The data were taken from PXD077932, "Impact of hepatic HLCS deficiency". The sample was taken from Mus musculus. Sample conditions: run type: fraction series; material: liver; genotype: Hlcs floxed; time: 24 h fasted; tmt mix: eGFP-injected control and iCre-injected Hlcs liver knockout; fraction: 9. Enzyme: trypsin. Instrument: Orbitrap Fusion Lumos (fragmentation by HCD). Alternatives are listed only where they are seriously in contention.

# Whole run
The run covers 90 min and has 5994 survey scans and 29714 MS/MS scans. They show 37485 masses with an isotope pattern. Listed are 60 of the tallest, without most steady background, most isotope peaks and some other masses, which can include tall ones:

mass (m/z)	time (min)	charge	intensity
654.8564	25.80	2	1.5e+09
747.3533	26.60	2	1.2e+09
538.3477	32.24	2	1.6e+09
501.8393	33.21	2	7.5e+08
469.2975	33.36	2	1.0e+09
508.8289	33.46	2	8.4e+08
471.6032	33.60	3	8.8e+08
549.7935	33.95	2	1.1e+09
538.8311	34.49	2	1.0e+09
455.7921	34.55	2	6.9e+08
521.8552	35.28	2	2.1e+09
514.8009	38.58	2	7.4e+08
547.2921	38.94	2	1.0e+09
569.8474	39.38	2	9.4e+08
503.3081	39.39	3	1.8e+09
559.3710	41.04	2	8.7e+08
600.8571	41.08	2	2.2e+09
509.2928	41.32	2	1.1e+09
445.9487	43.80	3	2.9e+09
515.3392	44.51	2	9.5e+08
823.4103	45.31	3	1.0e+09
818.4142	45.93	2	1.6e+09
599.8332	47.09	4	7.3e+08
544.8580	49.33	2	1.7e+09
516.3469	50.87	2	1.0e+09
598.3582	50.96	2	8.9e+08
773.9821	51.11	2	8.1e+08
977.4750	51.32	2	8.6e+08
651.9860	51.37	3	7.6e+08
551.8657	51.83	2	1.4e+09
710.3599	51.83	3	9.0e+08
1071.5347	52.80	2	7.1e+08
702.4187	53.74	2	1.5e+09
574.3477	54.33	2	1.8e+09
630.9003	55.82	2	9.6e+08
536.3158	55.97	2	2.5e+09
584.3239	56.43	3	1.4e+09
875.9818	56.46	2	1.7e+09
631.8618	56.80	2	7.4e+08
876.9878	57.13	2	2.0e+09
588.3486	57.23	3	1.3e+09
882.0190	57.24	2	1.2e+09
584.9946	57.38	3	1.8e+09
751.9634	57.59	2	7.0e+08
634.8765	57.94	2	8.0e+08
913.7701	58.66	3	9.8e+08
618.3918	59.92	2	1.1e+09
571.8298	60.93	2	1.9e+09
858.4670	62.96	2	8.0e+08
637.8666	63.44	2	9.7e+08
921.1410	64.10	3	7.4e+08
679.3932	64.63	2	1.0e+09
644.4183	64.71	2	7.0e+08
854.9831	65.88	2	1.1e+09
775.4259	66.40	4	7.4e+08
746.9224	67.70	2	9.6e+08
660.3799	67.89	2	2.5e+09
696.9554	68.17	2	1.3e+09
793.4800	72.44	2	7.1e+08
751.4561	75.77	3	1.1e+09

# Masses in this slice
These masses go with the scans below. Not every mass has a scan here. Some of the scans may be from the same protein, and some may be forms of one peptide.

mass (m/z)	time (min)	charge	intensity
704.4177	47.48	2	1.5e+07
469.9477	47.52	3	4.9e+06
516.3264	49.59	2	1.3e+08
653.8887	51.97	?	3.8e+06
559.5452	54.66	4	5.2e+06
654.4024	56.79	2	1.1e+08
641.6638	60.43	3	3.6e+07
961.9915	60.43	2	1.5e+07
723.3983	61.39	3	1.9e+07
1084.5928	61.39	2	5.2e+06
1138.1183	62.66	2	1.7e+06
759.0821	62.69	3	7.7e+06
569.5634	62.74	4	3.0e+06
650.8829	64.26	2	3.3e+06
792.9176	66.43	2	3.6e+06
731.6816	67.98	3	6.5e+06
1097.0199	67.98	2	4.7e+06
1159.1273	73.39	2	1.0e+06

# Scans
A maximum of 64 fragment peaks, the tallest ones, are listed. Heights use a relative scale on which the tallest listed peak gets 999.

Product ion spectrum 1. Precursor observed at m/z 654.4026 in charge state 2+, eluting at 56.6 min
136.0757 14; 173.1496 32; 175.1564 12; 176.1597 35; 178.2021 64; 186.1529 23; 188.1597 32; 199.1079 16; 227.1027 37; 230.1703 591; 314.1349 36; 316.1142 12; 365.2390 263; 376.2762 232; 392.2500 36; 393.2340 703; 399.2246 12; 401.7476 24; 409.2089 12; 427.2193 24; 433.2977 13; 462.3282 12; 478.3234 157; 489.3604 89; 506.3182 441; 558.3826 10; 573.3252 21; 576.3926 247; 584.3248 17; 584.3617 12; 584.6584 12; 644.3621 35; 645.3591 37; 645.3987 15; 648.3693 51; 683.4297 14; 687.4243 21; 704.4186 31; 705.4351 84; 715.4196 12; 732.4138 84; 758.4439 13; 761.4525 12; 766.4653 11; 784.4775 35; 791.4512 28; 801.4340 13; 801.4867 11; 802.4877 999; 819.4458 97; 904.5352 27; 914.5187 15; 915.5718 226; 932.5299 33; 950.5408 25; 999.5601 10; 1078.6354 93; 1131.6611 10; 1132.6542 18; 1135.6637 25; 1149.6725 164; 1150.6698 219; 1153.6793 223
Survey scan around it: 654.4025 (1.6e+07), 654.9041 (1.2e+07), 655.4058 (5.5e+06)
Ranked matches:
* (tmt)-YLPESLK(tmt): 99%
Marked peaks:
mz,ion
136.0757,immonium Y
199.1079,internal PE-CO
227.1027,internal PE
230.1703,whole tag
314.1349,internal PES
365.2390,a1
376.2762,y1
393.2340,b1
401.7476,y5^2
427.2193,internal LPES
478.3234,a2
489.3604,y2
506.3182,b2
558.3826,y3-H2O
576.3926,y3
645.3987,p-H2O^2
687.4243,y4-H2O
704.4186,a4
705.4351,y4
732.4138,b4
784.4775,y5-H2O
791.4512,a5
801.4340,b5-H2O
802.4877,y5
819.4458,b5
904.5352,a6
914.5187,b6-H2O
915.5718,y6
932.5299,b6

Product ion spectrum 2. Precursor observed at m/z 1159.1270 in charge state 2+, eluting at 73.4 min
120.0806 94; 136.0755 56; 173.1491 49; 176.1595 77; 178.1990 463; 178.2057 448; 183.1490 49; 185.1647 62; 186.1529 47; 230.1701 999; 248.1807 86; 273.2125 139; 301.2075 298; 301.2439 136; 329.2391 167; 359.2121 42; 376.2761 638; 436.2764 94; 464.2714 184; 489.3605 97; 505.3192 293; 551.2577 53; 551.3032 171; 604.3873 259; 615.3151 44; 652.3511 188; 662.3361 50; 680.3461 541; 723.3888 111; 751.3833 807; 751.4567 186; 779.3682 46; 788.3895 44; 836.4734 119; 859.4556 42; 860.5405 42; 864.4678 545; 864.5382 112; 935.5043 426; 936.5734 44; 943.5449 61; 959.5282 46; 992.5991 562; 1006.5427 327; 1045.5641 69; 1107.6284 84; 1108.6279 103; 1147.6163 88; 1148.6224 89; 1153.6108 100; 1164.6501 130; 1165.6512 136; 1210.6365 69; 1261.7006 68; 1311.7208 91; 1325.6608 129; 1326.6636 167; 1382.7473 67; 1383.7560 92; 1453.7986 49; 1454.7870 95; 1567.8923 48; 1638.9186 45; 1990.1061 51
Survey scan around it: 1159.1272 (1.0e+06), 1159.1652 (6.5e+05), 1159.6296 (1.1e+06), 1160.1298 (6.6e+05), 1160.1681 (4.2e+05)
Ranked matches:
* (tmt)-AYSEALAAFGN(deam)GALFVEK(tmt): 99%
Marked peaks:
mz,ion
120.0806,immonium F
136.0755,immonium Y
230.1701,whole tag
273.2125,a1
301.2075,b1
376.2761,y1
436.2764,a2
464.2714,b2
505.3192,y2
551.3032,b3
604.3873,y3
652.3511,a4
662.3361,b4-H2O
680.3461,b4
723.3888,a5
751.3833,b5
751.4567,y4
836.4734,a6
864.4678,b6
864.5382,y5
935.5043,b7
992.5991,y7
1006.5427,b8
1107.6284,y8
1108.6279,y8+i
1147.6163,y9-NH3
1148.6224,y9-NH3+i
1153.6108,b9
1164.6501,y9
1165.6512,y9+i
1210.6365,b10
1311.7208,y10
1325.6608,b11
1326.6636,b11+i
1382.7473,y11
1383.7560,y11+i
1453.7986,y12

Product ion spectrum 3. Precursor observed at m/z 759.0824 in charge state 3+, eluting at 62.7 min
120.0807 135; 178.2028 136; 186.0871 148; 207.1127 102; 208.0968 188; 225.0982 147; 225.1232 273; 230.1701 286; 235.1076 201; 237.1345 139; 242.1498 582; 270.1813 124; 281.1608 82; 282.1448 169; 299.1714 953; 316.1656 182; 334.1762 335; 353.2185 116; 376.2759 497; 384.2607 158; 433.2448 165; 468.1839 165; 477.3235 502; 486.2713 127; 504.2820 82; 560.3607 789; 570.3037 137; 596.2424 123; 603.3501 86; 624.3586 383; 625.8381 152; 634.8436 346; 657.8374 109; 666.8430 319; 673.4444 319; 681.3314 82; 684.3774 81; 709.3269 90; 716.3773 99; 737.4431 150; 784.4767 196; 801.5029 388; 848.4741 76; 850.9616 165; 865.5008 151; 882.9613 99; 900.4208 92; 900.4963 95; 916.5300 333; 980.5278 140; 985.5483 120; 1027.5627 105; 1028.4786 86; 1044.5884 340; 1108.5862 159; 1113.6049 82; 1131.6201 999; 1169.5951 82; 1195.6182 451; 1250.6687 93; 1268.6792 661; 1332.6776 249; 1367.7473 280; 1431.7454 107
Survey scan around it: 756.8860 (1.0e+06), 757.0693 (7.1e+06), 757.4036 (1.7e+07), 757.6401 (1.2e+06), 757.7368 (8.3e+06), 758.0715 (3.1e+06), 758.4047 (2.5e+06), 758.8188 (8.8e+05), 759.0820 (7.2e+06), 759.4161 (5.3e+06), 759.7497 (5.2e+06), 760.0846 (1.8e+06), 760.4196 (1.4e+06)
Ranked matches:
* LQGLVSFVVHSQDQIM(ox)TK(tmt): 99%
Marked peaks:
mz,ion
120.0807,immonium F
225.1232,b2-NH3
230.1701,whole tag
242.1498,b2
270.1813,internal GLV
281.1608,b3-H2O
282.1448,b3-NH3
299.1714,b3
316.1656,internal VSF-H2O
334.1762,internal VSF
376.2759,y1
433.2448,internal VSFV
468.1839,internal HSQD
477.3235,y2
560.3607,y3-CH4SO
624.3586,y3
634.8436,y9-CH4SO^2
657.8374,y9-H2O^2
666.8430,y9^2
673.4444,y4-CH4SO
684.3774,y10-CH4SO^2
716.3773,y10^2
737.4431,y4
801.5029,y5-CH4SO
848.4741,y5-NH3
850.9616,y13-CH4SO^2
865.5008,y5
882.9613,y13^2
916.5300,y6-CH4SO
980.5278,y6
1044.5884,y7-CH4SO
1108.5862,y7
1131.6201,y8-CH4SO
1195.6182,y8
1268.6792,y9-CH4SO
1332.6776,y9
1367.7473,y10-CH4SO
1431.7454,y10

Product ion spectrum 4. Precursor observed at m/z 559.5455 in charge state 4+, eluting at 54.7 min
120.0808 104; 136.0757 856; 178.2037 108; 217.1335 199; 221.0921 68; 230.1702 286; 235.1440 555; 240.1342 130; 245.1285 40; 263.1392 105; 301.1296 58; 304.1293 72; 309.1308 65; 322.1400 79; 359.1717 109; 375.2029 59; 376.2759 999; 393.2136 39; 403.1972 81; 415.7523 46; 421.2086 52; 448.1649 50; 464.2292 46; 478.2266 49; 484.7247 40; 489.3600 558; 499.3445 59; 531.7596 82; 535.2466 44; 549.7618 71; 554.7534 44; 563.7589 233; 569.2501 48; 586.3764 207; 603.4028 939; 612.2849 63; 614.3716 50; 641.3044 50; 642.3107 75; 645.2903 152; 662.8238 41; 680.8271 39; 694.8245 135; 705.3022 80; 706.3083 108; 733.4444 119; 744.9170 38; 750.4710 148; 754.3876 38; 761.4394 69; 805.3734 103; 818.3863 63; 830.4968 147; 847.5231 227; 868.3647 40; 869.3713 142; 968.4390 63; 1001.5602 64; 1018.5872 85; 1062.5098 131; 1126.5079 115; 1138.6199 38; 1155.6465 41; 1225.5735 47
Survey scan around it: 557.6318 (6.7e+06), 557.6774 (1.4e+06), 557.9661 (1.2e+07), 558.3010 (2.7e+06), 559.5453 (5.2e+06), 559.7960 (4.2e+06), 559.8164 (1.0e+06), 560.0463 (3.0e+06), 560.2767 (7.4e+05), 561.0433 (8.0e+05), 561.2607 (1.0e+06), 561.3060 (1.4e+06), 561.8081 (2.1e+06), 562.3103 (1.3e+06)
Ranked matches:
* VYGTVYHM(ox)IHGNPFNLK(tmt): 90%
* VYGTVYH(ox)MIHGNPFNLK(tmt): 10%
Positional isomers that this scan does not fully resolve.
Marked peaks, taking the likeliest candidate:
mz,ion
120.0808,immonium F
136.0757,immonium Y
221.0921,internal YG
230.1702,whole tag
235.1440,a2
245.1285,b2-H2O
263.1392,b2
301.1296,internal YH
304.1293,internal YGT-H2O
309.1308,internal HGN
322.1400,internal YGT
359.1717,internal NPF
375.2029,internal FNL
376.2759,y1
393.2136,a4
403.1972,b4-H2O
415.7523,y5-NH3^2
421.2086,b4
448.1649,internal YHM(ox)
489.3600,y2
531.7596,b9-H2O^2
535.2466,internal HM(ox)IH
586.3764,y3-NH3
603.4028,y3
694.8245,b12^2
733.4444,y4-NH3
750.4710,y4
830.4968,y5-NH3
847.5231,y5
1001.5602,y7-NH3
1018.5872,y7
1062.5098,b9-H2O
1138.6199,y8-NH3
1155.6465,y8

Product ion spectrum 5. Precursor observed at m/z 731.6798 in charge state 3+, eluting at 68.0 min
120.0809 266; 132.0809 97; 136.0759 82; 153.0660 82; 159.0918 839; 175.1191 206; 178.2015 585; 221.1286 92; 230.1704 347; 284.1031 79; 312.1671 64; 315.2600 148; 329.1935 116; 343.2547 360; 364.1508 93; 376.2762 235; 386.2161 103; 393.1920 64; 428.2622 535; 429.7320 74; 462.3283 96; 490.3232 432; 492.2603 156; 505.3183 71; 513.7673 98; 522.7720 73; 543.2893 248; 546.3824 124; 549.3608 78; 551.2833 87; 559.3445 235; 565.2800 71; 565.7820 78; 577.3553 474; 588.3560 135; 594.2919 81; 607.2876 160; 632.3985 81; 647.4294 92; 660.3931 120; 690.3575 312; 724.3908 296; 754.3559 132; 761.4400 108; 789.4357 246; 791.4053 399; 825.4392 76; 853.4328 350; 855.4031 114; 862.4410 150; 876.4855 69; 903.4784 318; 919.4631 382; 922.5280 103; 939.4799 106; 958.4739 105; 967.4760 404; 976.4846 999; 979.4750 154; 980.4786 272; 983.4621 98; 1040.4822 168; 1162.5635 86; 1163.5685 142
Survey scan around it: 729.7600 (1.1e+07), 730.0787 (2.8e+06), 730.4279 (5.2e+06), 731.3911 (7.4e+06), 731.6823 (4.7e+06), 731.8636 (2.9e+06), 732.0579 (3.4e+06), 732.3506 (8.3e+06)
Ranked matches:
* (tmt)-LFSM(ox)ENWGGATFDVAM(ox)R: 99%
Marked peaks:
mz,ion
120.0809,immonium F
153.0660,y2-NH3^2
159.0918,immonium W
175.1191,y1
230.1704,whole tag
315.2600,a1
329.1935,y3-CH4SO
343.2547,b1
364.1508,internal TFD
393.1920,y3
428.2622,y4-CH4SO
462.3283,a2
490.3232,b2
492.2603,y4
543.2893,y5-CH4SO
549.3608,a3
559.3445,b3-H2O
577.3553,b3
607.2876,y5
660.3931,b4-CH4SO
690.3575,y6-CH4SO
724.3908,b4
754.3559,y6
789.4357,b5-CH4SO
791.4053,y7-CH4SO
825.4392,a5
853.4328,b5
855.4031,y7
862.4410,y8-CH4SO
903.4784,b6-CH4SO
919.4631,y9-CH4SO
939.4799,a6
967.4760,b6
976.4846,y10-CH4SO
983.4621,y9
1040.4822,y10
1162.5635,y11-CH4SO

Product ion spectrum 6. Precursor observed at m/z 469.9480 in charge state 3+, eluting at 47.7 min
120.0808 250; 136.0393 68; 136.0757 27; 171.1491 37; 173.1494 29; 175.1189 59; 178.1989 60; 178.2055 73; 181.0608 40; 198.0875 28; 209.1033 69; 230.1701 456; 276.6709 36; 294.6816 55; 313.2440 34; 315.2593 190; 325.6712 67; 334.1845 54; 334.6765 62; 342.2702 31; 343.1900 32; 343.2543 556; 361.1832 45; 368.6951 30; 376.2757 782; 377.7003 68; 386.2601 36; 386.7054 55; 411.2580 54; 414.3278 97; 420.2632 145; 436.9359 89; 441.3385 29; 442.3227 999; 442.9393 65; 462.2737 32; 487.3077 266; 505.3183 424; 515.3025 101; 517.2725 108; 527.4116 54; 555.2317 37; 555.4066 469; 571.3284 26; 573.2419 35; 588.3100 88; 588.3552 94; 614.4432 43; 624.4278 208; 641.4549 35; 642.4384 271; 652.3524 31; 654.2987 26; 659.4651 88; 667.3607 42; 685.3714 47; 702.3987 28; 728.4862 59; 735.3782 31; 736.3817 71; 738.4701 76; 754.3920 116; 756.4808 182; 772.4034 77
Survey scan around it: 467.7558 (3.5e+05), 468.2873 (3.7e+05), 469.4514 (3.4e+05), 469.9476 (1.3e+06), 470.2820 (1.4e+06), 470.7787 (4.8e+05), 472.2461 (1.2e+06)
Ranked matches:
* (tmt)-IVLSNM(ox)EK(tmt): 99%
Marked peaks:
mz,ion
230.1701,whole tag
315.2593,a1
343.2543,b1
376.2757,y1
414.3278,a2
442.3227,b2
487.3077,y2-H2O
505.3183,y2
527.4116,a3
555.4066,b3
588.3552,y3-CH4SO
614.4432,a4
624.4278,b4-H2O
642.4384,b4
652.3524,y3
702.3987,y4-CH4SO
728.4862,a5
738.4701,b5-H2O
756.4808,b5

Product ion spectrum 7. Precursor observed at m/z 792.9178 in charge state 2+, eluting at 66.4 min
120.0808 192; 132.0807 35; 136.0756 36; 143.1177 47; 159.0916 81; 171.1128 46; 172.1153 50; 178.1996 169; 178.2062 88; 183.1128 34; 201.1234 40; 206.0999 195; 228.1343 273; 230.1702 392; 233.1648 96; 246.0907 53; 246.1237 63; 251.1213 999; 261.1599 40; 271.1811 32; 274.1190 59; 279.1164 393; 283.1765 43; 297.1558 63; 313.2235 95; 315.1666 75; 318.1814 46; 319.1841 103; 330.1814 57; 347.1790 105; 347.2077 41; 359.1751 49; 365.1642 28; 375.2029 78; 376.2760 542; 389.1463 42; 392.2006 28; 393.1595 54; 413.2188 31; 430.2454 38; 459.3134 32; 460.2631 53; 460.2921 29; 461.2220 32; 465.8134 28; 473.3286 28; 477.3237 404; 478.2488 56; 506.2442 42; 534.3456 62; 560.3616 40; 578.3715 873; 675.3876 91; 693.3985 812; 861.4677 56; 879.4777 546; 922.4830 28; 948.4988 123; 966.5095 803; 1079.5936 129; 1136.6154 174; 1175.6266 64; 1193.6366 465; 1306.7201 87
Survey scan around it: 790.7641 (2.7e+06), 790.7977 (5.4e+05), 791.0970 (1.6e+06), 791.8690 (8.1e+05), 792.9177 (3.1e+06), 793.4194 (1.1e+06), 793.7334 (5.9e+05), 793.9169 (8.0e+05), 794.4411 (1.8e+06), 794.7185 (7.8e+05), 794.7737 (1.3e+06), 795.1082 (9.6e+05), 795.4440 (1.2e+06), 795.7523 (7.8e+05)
Ranked matches:
* MFIGGLSWDTTK(tmt): 99%
Marked peaks:
mz,ion
120.0808,immonium F
143.1177,internal IG-CO
159.0916,immonium W
171.1128,internal IG
183.1128,internal LS-H2O
201.1234,internal LS
228.1343,internal IGG
230.1702,whole tag
233.1648,internal FI-CO
246.1237,internal SW-CO
251.1213,a2
261.1599,internal FI
274.1190,internal SW
279.1164,b2
315.1666,internal GGLS
318.1814,internal FIG
375.2029,internal FIGG
376.2760,y1
389.1463,internal SWD
392.2006,b3
459.3134,y2-H2O
460.2921,y2-NH3
477.3237,y2
478.2488,a5
506.2442,b5
560.3616,y3-H2O
578.3715,y3
675.3876,y4-H2O
693.3985,y4
861.4677,y5-H2O
879.4777,y5
948.4988,y6-H2O
966.5095,y6
1079.5936,y7
1136.6154,y8
1175.6266,y9-H2O
1193.6366,y9
1306.7201,y10

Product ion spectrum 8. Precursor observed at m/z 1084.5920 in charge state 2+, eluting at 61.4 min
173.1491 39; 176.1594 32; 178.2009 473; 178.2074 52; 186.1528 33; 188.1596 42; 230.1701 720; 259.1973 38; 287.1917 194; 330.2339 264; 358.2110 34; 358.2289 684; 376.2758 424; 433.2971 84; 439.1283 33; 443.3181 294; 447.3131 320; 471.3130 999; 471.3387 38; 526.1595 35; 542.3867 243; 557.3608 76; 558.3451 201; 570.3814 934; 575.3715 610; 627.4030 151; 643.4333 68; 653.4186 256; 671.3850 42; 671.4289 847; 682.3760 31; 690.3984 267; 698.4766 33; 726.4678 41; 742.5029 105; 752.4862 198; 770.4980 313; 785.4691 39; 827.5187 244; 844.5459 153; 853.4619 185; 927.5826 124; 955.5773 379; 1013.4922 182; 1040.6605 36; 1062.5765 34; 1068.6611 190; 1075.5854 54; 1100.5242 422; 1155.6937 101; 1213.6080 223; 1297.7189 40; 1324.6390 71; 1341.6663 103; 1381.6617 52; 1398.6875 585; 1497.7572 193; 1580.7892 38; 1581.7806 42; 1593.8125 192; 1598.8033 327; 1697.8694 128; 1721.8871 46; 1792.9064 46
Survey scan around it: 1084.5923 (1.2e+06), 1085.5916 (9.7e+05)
Ranked matches:
* (tmt)-GALVTVGQLSC(cam)YDQAK(tmt): 99%
Marked peaks:
mz,ion
230.1701,whole tag
259.1973,a1
287.1917,b1
330.2339,a2
358.2289,b2
376.2758,y1
439.1283,internal C(cam)YD
443.3181,a3
447.3131,y2
471.3130,b3
526.1595,internal SC(cam)YD
542.3867,a4
557.3608,y3-H2O
558.3451,y3-NH3
570.3814,b4
575.3715,y3
643.4333,a5
653.4186,b5-H2O
671.4289,b5
690.3984,y4
742.5029,a6
752.4862,b6-H2O
770.4980,b6
827.5187,b7
853.4619,y5
927.5826,a8
955.5773,b8
1013.4922,y6
1040.6605,a9
1068.6611,b9
1075.5854,p-H2O^2
1100.5242,y7
1155.6937,b10
1213.6080,y8
1297.7189,b11-H2O
1324.6390,y9-NH3
1341.6663,y9
1381.6617,y10-NH3
1398.6875,y10
1497.7572,y11
1580.7892,y12-H2O
1581.7806,y12-NH3
1593.8125,b13
1598.8033,y12
1697.8694,y13
1721.8871,b14
1792.9064,b15

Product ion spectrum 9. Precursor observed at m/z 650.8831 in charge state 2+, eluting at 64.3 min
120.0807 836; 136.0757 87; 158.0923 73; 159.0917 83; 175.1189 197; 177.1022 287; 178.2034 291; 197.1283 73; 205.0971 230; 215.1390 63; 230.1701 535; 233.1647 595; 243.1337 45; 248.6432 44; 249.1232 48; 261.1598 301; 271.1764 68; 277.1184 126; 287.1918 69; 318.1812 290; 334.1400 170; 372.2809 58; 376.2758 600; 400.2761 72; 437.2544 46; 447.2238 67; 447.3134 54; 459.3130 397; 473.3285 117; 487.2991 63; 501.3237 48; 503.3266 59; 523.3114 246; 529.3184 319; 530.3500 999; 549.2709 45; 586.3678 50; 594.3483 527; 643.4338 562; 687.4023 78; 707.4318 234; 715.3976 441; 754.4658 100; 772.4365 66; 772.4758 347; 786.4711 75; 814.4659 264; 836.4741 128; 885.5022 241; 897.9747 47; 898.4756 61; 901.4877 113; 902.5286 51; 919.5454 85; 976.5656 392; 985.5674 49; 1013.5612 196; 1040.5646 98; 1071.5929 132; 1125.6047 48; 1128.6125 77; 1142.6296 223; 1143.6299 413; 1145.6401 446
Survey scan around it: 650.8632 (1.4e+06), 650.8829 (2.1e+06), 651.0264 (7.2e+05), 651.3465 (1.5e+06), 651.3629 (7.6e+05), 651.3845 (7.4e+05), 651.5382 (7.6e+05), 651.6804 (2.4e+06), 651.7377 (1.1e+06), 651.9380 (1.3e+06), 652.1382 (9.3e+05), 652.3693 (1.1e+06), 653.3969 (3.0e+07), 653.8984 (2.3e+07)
Ranked matches:
* (tmt)-GLEWVAQIR: 99%
Marked peaks:
mz,ion
158.0923,y1-NH3
159.0917,immonium W
175.1189,y1
230.1701,whole tag
271.1764,y2-NH3
287.1918,b1
372.2809,a2
400.2761,b2
487.2991,y4
501.3237,a3
529.3184,b3
586.3678,y5
687.4023,a4
715.3976,b4
786.4711,a5
814.4659,b5
885.5022,b6
901.4877,y7
985.5674,a7
1013.5612,b7

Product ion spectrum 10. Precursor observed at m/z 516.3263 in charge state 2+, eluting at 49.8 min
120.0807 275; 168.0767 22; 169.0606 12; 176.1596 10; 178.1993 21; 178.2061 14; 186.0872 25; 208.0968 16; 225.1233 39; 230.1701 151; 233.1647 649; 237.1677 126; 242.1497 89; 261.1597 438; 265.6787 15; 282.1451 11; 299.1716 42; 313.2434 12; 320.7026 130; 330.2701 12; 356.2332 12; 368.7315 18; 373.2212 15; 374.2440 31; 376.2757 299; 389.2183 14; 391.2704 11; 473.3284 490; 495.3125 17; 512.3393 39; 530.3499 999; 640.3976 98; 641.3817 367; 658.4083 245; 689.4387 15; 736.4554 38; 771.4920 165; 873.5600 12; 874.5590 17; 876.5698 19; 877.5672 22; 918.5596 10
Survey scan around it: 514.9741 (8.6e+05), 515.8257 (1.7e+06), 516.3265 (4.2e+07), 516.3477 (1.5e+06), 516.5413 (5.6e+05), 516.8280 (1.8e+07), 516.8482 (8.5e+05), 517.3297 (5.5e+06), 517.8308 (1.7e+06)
Ranked matches:
* LFLQGPK(tmt): 99%
Marked peaks:
mz,ion
120.0807,immonium F
186.0872,internal QG
230.1701,whole tag
233.1647,a2
242.1497,internal LQ
261.1597,b2
299.1716,internal LQG
356.2332,b3-H2O
374.2440,b3
376.2757,y1
389.2183,internal FLQ
473.3284,y2
512.3393,y3-H2O
530.3499,y3
640.3976,y4-H2O
641.3817,y4-NH3
658.4083,y4
771.4920,y5
918.5596,y6

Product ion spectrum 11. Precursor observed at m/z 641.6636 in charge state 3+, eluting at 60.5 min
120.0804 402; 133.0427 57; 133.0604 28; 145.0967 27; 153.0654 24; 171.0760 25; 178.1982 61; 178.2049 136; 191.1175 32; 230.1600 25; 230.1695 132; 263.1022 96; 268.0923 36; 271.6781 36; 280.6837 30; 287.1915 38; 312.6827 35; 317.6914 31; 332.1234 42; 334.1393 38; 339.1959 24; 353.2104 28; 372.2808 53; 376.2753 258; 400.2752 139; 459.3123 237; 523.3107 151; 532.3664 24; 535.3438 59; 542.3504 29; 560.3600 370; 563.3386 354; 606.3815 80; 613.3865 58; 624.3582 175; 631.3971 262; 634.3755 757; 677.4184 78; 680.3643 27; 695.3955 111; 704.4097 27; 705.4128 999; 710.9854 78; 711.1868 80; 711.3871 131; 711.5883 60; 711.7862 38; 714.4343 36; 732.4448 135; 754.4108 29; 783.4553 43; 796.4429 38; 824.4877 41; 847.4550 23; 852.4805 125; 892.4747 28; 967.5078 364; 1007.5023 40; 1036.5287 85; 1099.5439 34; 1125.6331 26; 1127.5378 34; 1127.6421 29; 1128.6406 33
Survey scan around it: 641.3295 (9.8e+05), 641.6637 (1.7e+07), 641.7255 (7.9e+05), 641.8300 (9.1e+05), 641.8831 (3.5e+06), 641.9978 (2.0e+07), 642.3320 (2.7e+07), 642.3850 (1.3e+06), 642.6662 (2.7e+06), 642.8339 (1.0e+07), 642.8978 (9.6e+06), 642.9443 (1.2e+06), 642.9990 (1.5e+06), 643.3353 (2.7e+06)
Ranked matches:
* (tmt)-GLYAAFDC(cam)TATM(ox)K(tmt): 99%
Marked peaks:
mz,ion
120.0804,immonium F
133.0427,immonium C(cam)
230.1695,whole tag
263.1022,internal FD
280.6837,y3-CH4SO^2
287.1915,b1
312.6827,y3^2
334.1393,internal AFD
339.1959,y4-H2O^2
372.2808,a2
376.2753,y1
400.2752,b2
459.3123,y2-CH4SO
523.3107,y2
535.3438,a3
560.3600,y3-CH4SO
563.3386,b3
606.3815,a4
624.3582,y3
631.3971,y4-CH4SO
634.3755,b4
677.4184,a5
695.3955,y4
705.4128,b5
732.4448,y5-CH4SO
796.4429,y5
824.4877,a6
852.4805,b6
892.4747,y6-CH4SO
967.5078,b7
1007.5023,y7-CH4SO
1099.5439,a8
1127.5378,b8

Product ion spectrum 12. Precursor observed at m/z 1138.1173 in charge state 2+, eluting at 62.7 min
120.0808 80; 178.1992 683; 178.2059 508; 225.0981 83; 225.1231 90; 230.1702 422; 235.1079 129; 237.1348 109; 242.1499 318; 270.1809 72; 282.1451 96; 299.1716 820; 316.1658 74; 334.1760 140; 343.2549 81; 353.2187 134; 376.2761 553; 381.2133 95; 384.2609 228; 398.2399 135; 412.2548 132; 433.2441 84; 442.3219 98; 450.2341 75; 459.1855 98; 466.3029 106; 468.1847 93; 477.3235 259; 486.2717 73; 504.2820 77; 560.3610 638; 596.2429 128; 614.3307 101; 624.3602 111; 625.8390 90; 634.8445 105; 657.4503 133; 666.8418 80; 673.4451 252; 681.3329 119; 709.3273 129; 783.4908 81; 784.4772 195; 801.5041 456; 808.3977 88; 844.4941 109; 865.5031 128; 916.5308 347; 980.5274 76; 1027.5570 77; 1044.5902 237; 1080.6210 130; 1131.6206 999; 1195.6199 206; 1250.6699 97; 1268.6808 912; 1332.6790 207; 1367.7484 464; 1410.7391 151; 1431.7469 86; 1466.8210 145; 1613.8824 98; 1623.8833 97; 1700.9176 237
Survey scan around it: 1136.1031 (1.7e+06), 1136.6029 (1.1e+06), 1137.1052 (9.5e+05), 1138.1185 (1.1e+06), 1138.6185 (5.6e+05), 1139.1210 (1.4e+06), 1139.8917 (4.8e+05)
Same neutral mass as scan 3, in a different charge state and at about the same time. Shared peaks include that scan's y2, y3, y5, y6, y8, y9, y9^2 and y10.
Ranked matches:
* LQGLVSFVVHSQDQIM(ox)TK(tmt): 99%
Marked peaks:
mz,ion
120.0808,immonium F
225.1231,b2-NH3
230.1702,whole tag
242.1499,b2
270.1809,internal GLV
282.1451,b3-NH3
299.1716,b3
316.1658,internal VSF-H2O
334.1760,internal VSF
376.2761,y1
384.2609,a4
398.2399,internal QGLV
412.2548,b4
433.2441,internal VSFV
459.1855,internal SQDQ
468.1847,internal HSQD
477.3235,y2
560.3610,y3-CH4SO
624.3602,y3
634.8445,y9-CH4SO^2
666.8418,y9^2
673.4451,y4-CH4SO
801.5041,y5-CH4SO
844.4941,b8
865.5031,y5
916.5308,y6-CH4SO
980.5274,y6
1044.5902,y7-CH4SO
1080.6210,b10
1131.6206,y8-CH4SO
1195.6199,y8
1268.6808,y9-CH4SO
1332.6790,y9
1367.7484,y10-CH4SO
1410.7391,b13
1431.7469,y10
1466.8210,y11-CH4SO
1613.8824,y12-CH4SO
1700.9176,y13-CH4SO

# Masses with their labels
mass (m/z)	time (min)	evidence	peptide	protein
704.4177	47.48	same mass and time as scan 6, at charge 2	(tmt)-IVLSNM(ox)EK(tmt)	Impa1
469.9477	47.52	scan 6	(tmt)-IVLSNM(ox)EK(tmt)	Impa1
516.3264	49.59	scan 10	LFLQGPK(tmt)	Pc
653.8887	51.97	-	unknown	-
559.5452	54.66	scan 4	VYGTVYHM(ox)IHGNPFNLK(tmt) (site uncertain)	Glyat
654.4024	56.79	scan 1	(tmt)-YLPESLK(tmt)	Glyat (or a close relative)
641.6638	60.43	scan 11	(tmt)-GLYAAFDC(cam)TATM(ox)K(tmt)	Pc
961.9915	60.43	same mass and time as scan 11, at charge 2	(tmt)-GLYAAFDC(cam)TATM(ox)K(tmt)	Pc
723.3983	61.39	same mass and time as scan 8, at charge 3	(tmt)-GALVTVGQLSC(cam)YDQAK(tmt)	Slc25a10
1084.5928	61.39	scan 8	(tmt)-GALVTVGQLSC(cam)YDQAK(tmt)	Slc25a10
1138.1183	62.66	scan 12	LQGLVSFVVHSQDQIM(ox)TK(tmt)	Glyat
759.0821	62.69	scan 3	LQGLVSFVVHSQDQIM(ox)TK(tmt)	Glyat
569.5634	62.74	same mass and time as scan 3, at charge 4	LQGLVSFVVHSQDQIM(ox)TK(tmt)	Glyat
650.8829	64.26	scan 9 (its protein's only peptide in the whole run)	(tmt)-GLEWVAQIR	Immmunoglobulin heavy chain variable region (U5JE43) (rests on one peptide)
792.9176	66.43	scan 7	MFIGGLSWDTTK(tmt)	Hnrnpd
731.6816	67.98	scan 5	(tmt)-LFSM(ox)ENWGGATFDVAM(ox)R	Pc
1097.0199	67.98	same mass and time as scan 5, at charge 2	(tmt)-LFSM(ox)ENWGGATFDVAM(ox)R	Pc
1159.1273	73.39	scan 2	(tmt)-AYSEALAAFGN(deam)GALFVEK(tmt)	Pc

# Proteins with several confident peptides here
- Scans 1, 3, 4 and 12: 3 peptides of Glycine N-acyltransferase (Glyat, Q91XE0). These scans cover residues 21-44 and 239-256 of its 296 residues. 1 of the peptides could also come from a close relative.
- Scans 2, 5, 10 and 11: 4 peptides of Pyruvate carboxylase, mitochondrial (Pc, Q05920). These scans cover residues 220-237, 601-617, 843-855 and 1037-1043 of its 1178 residues.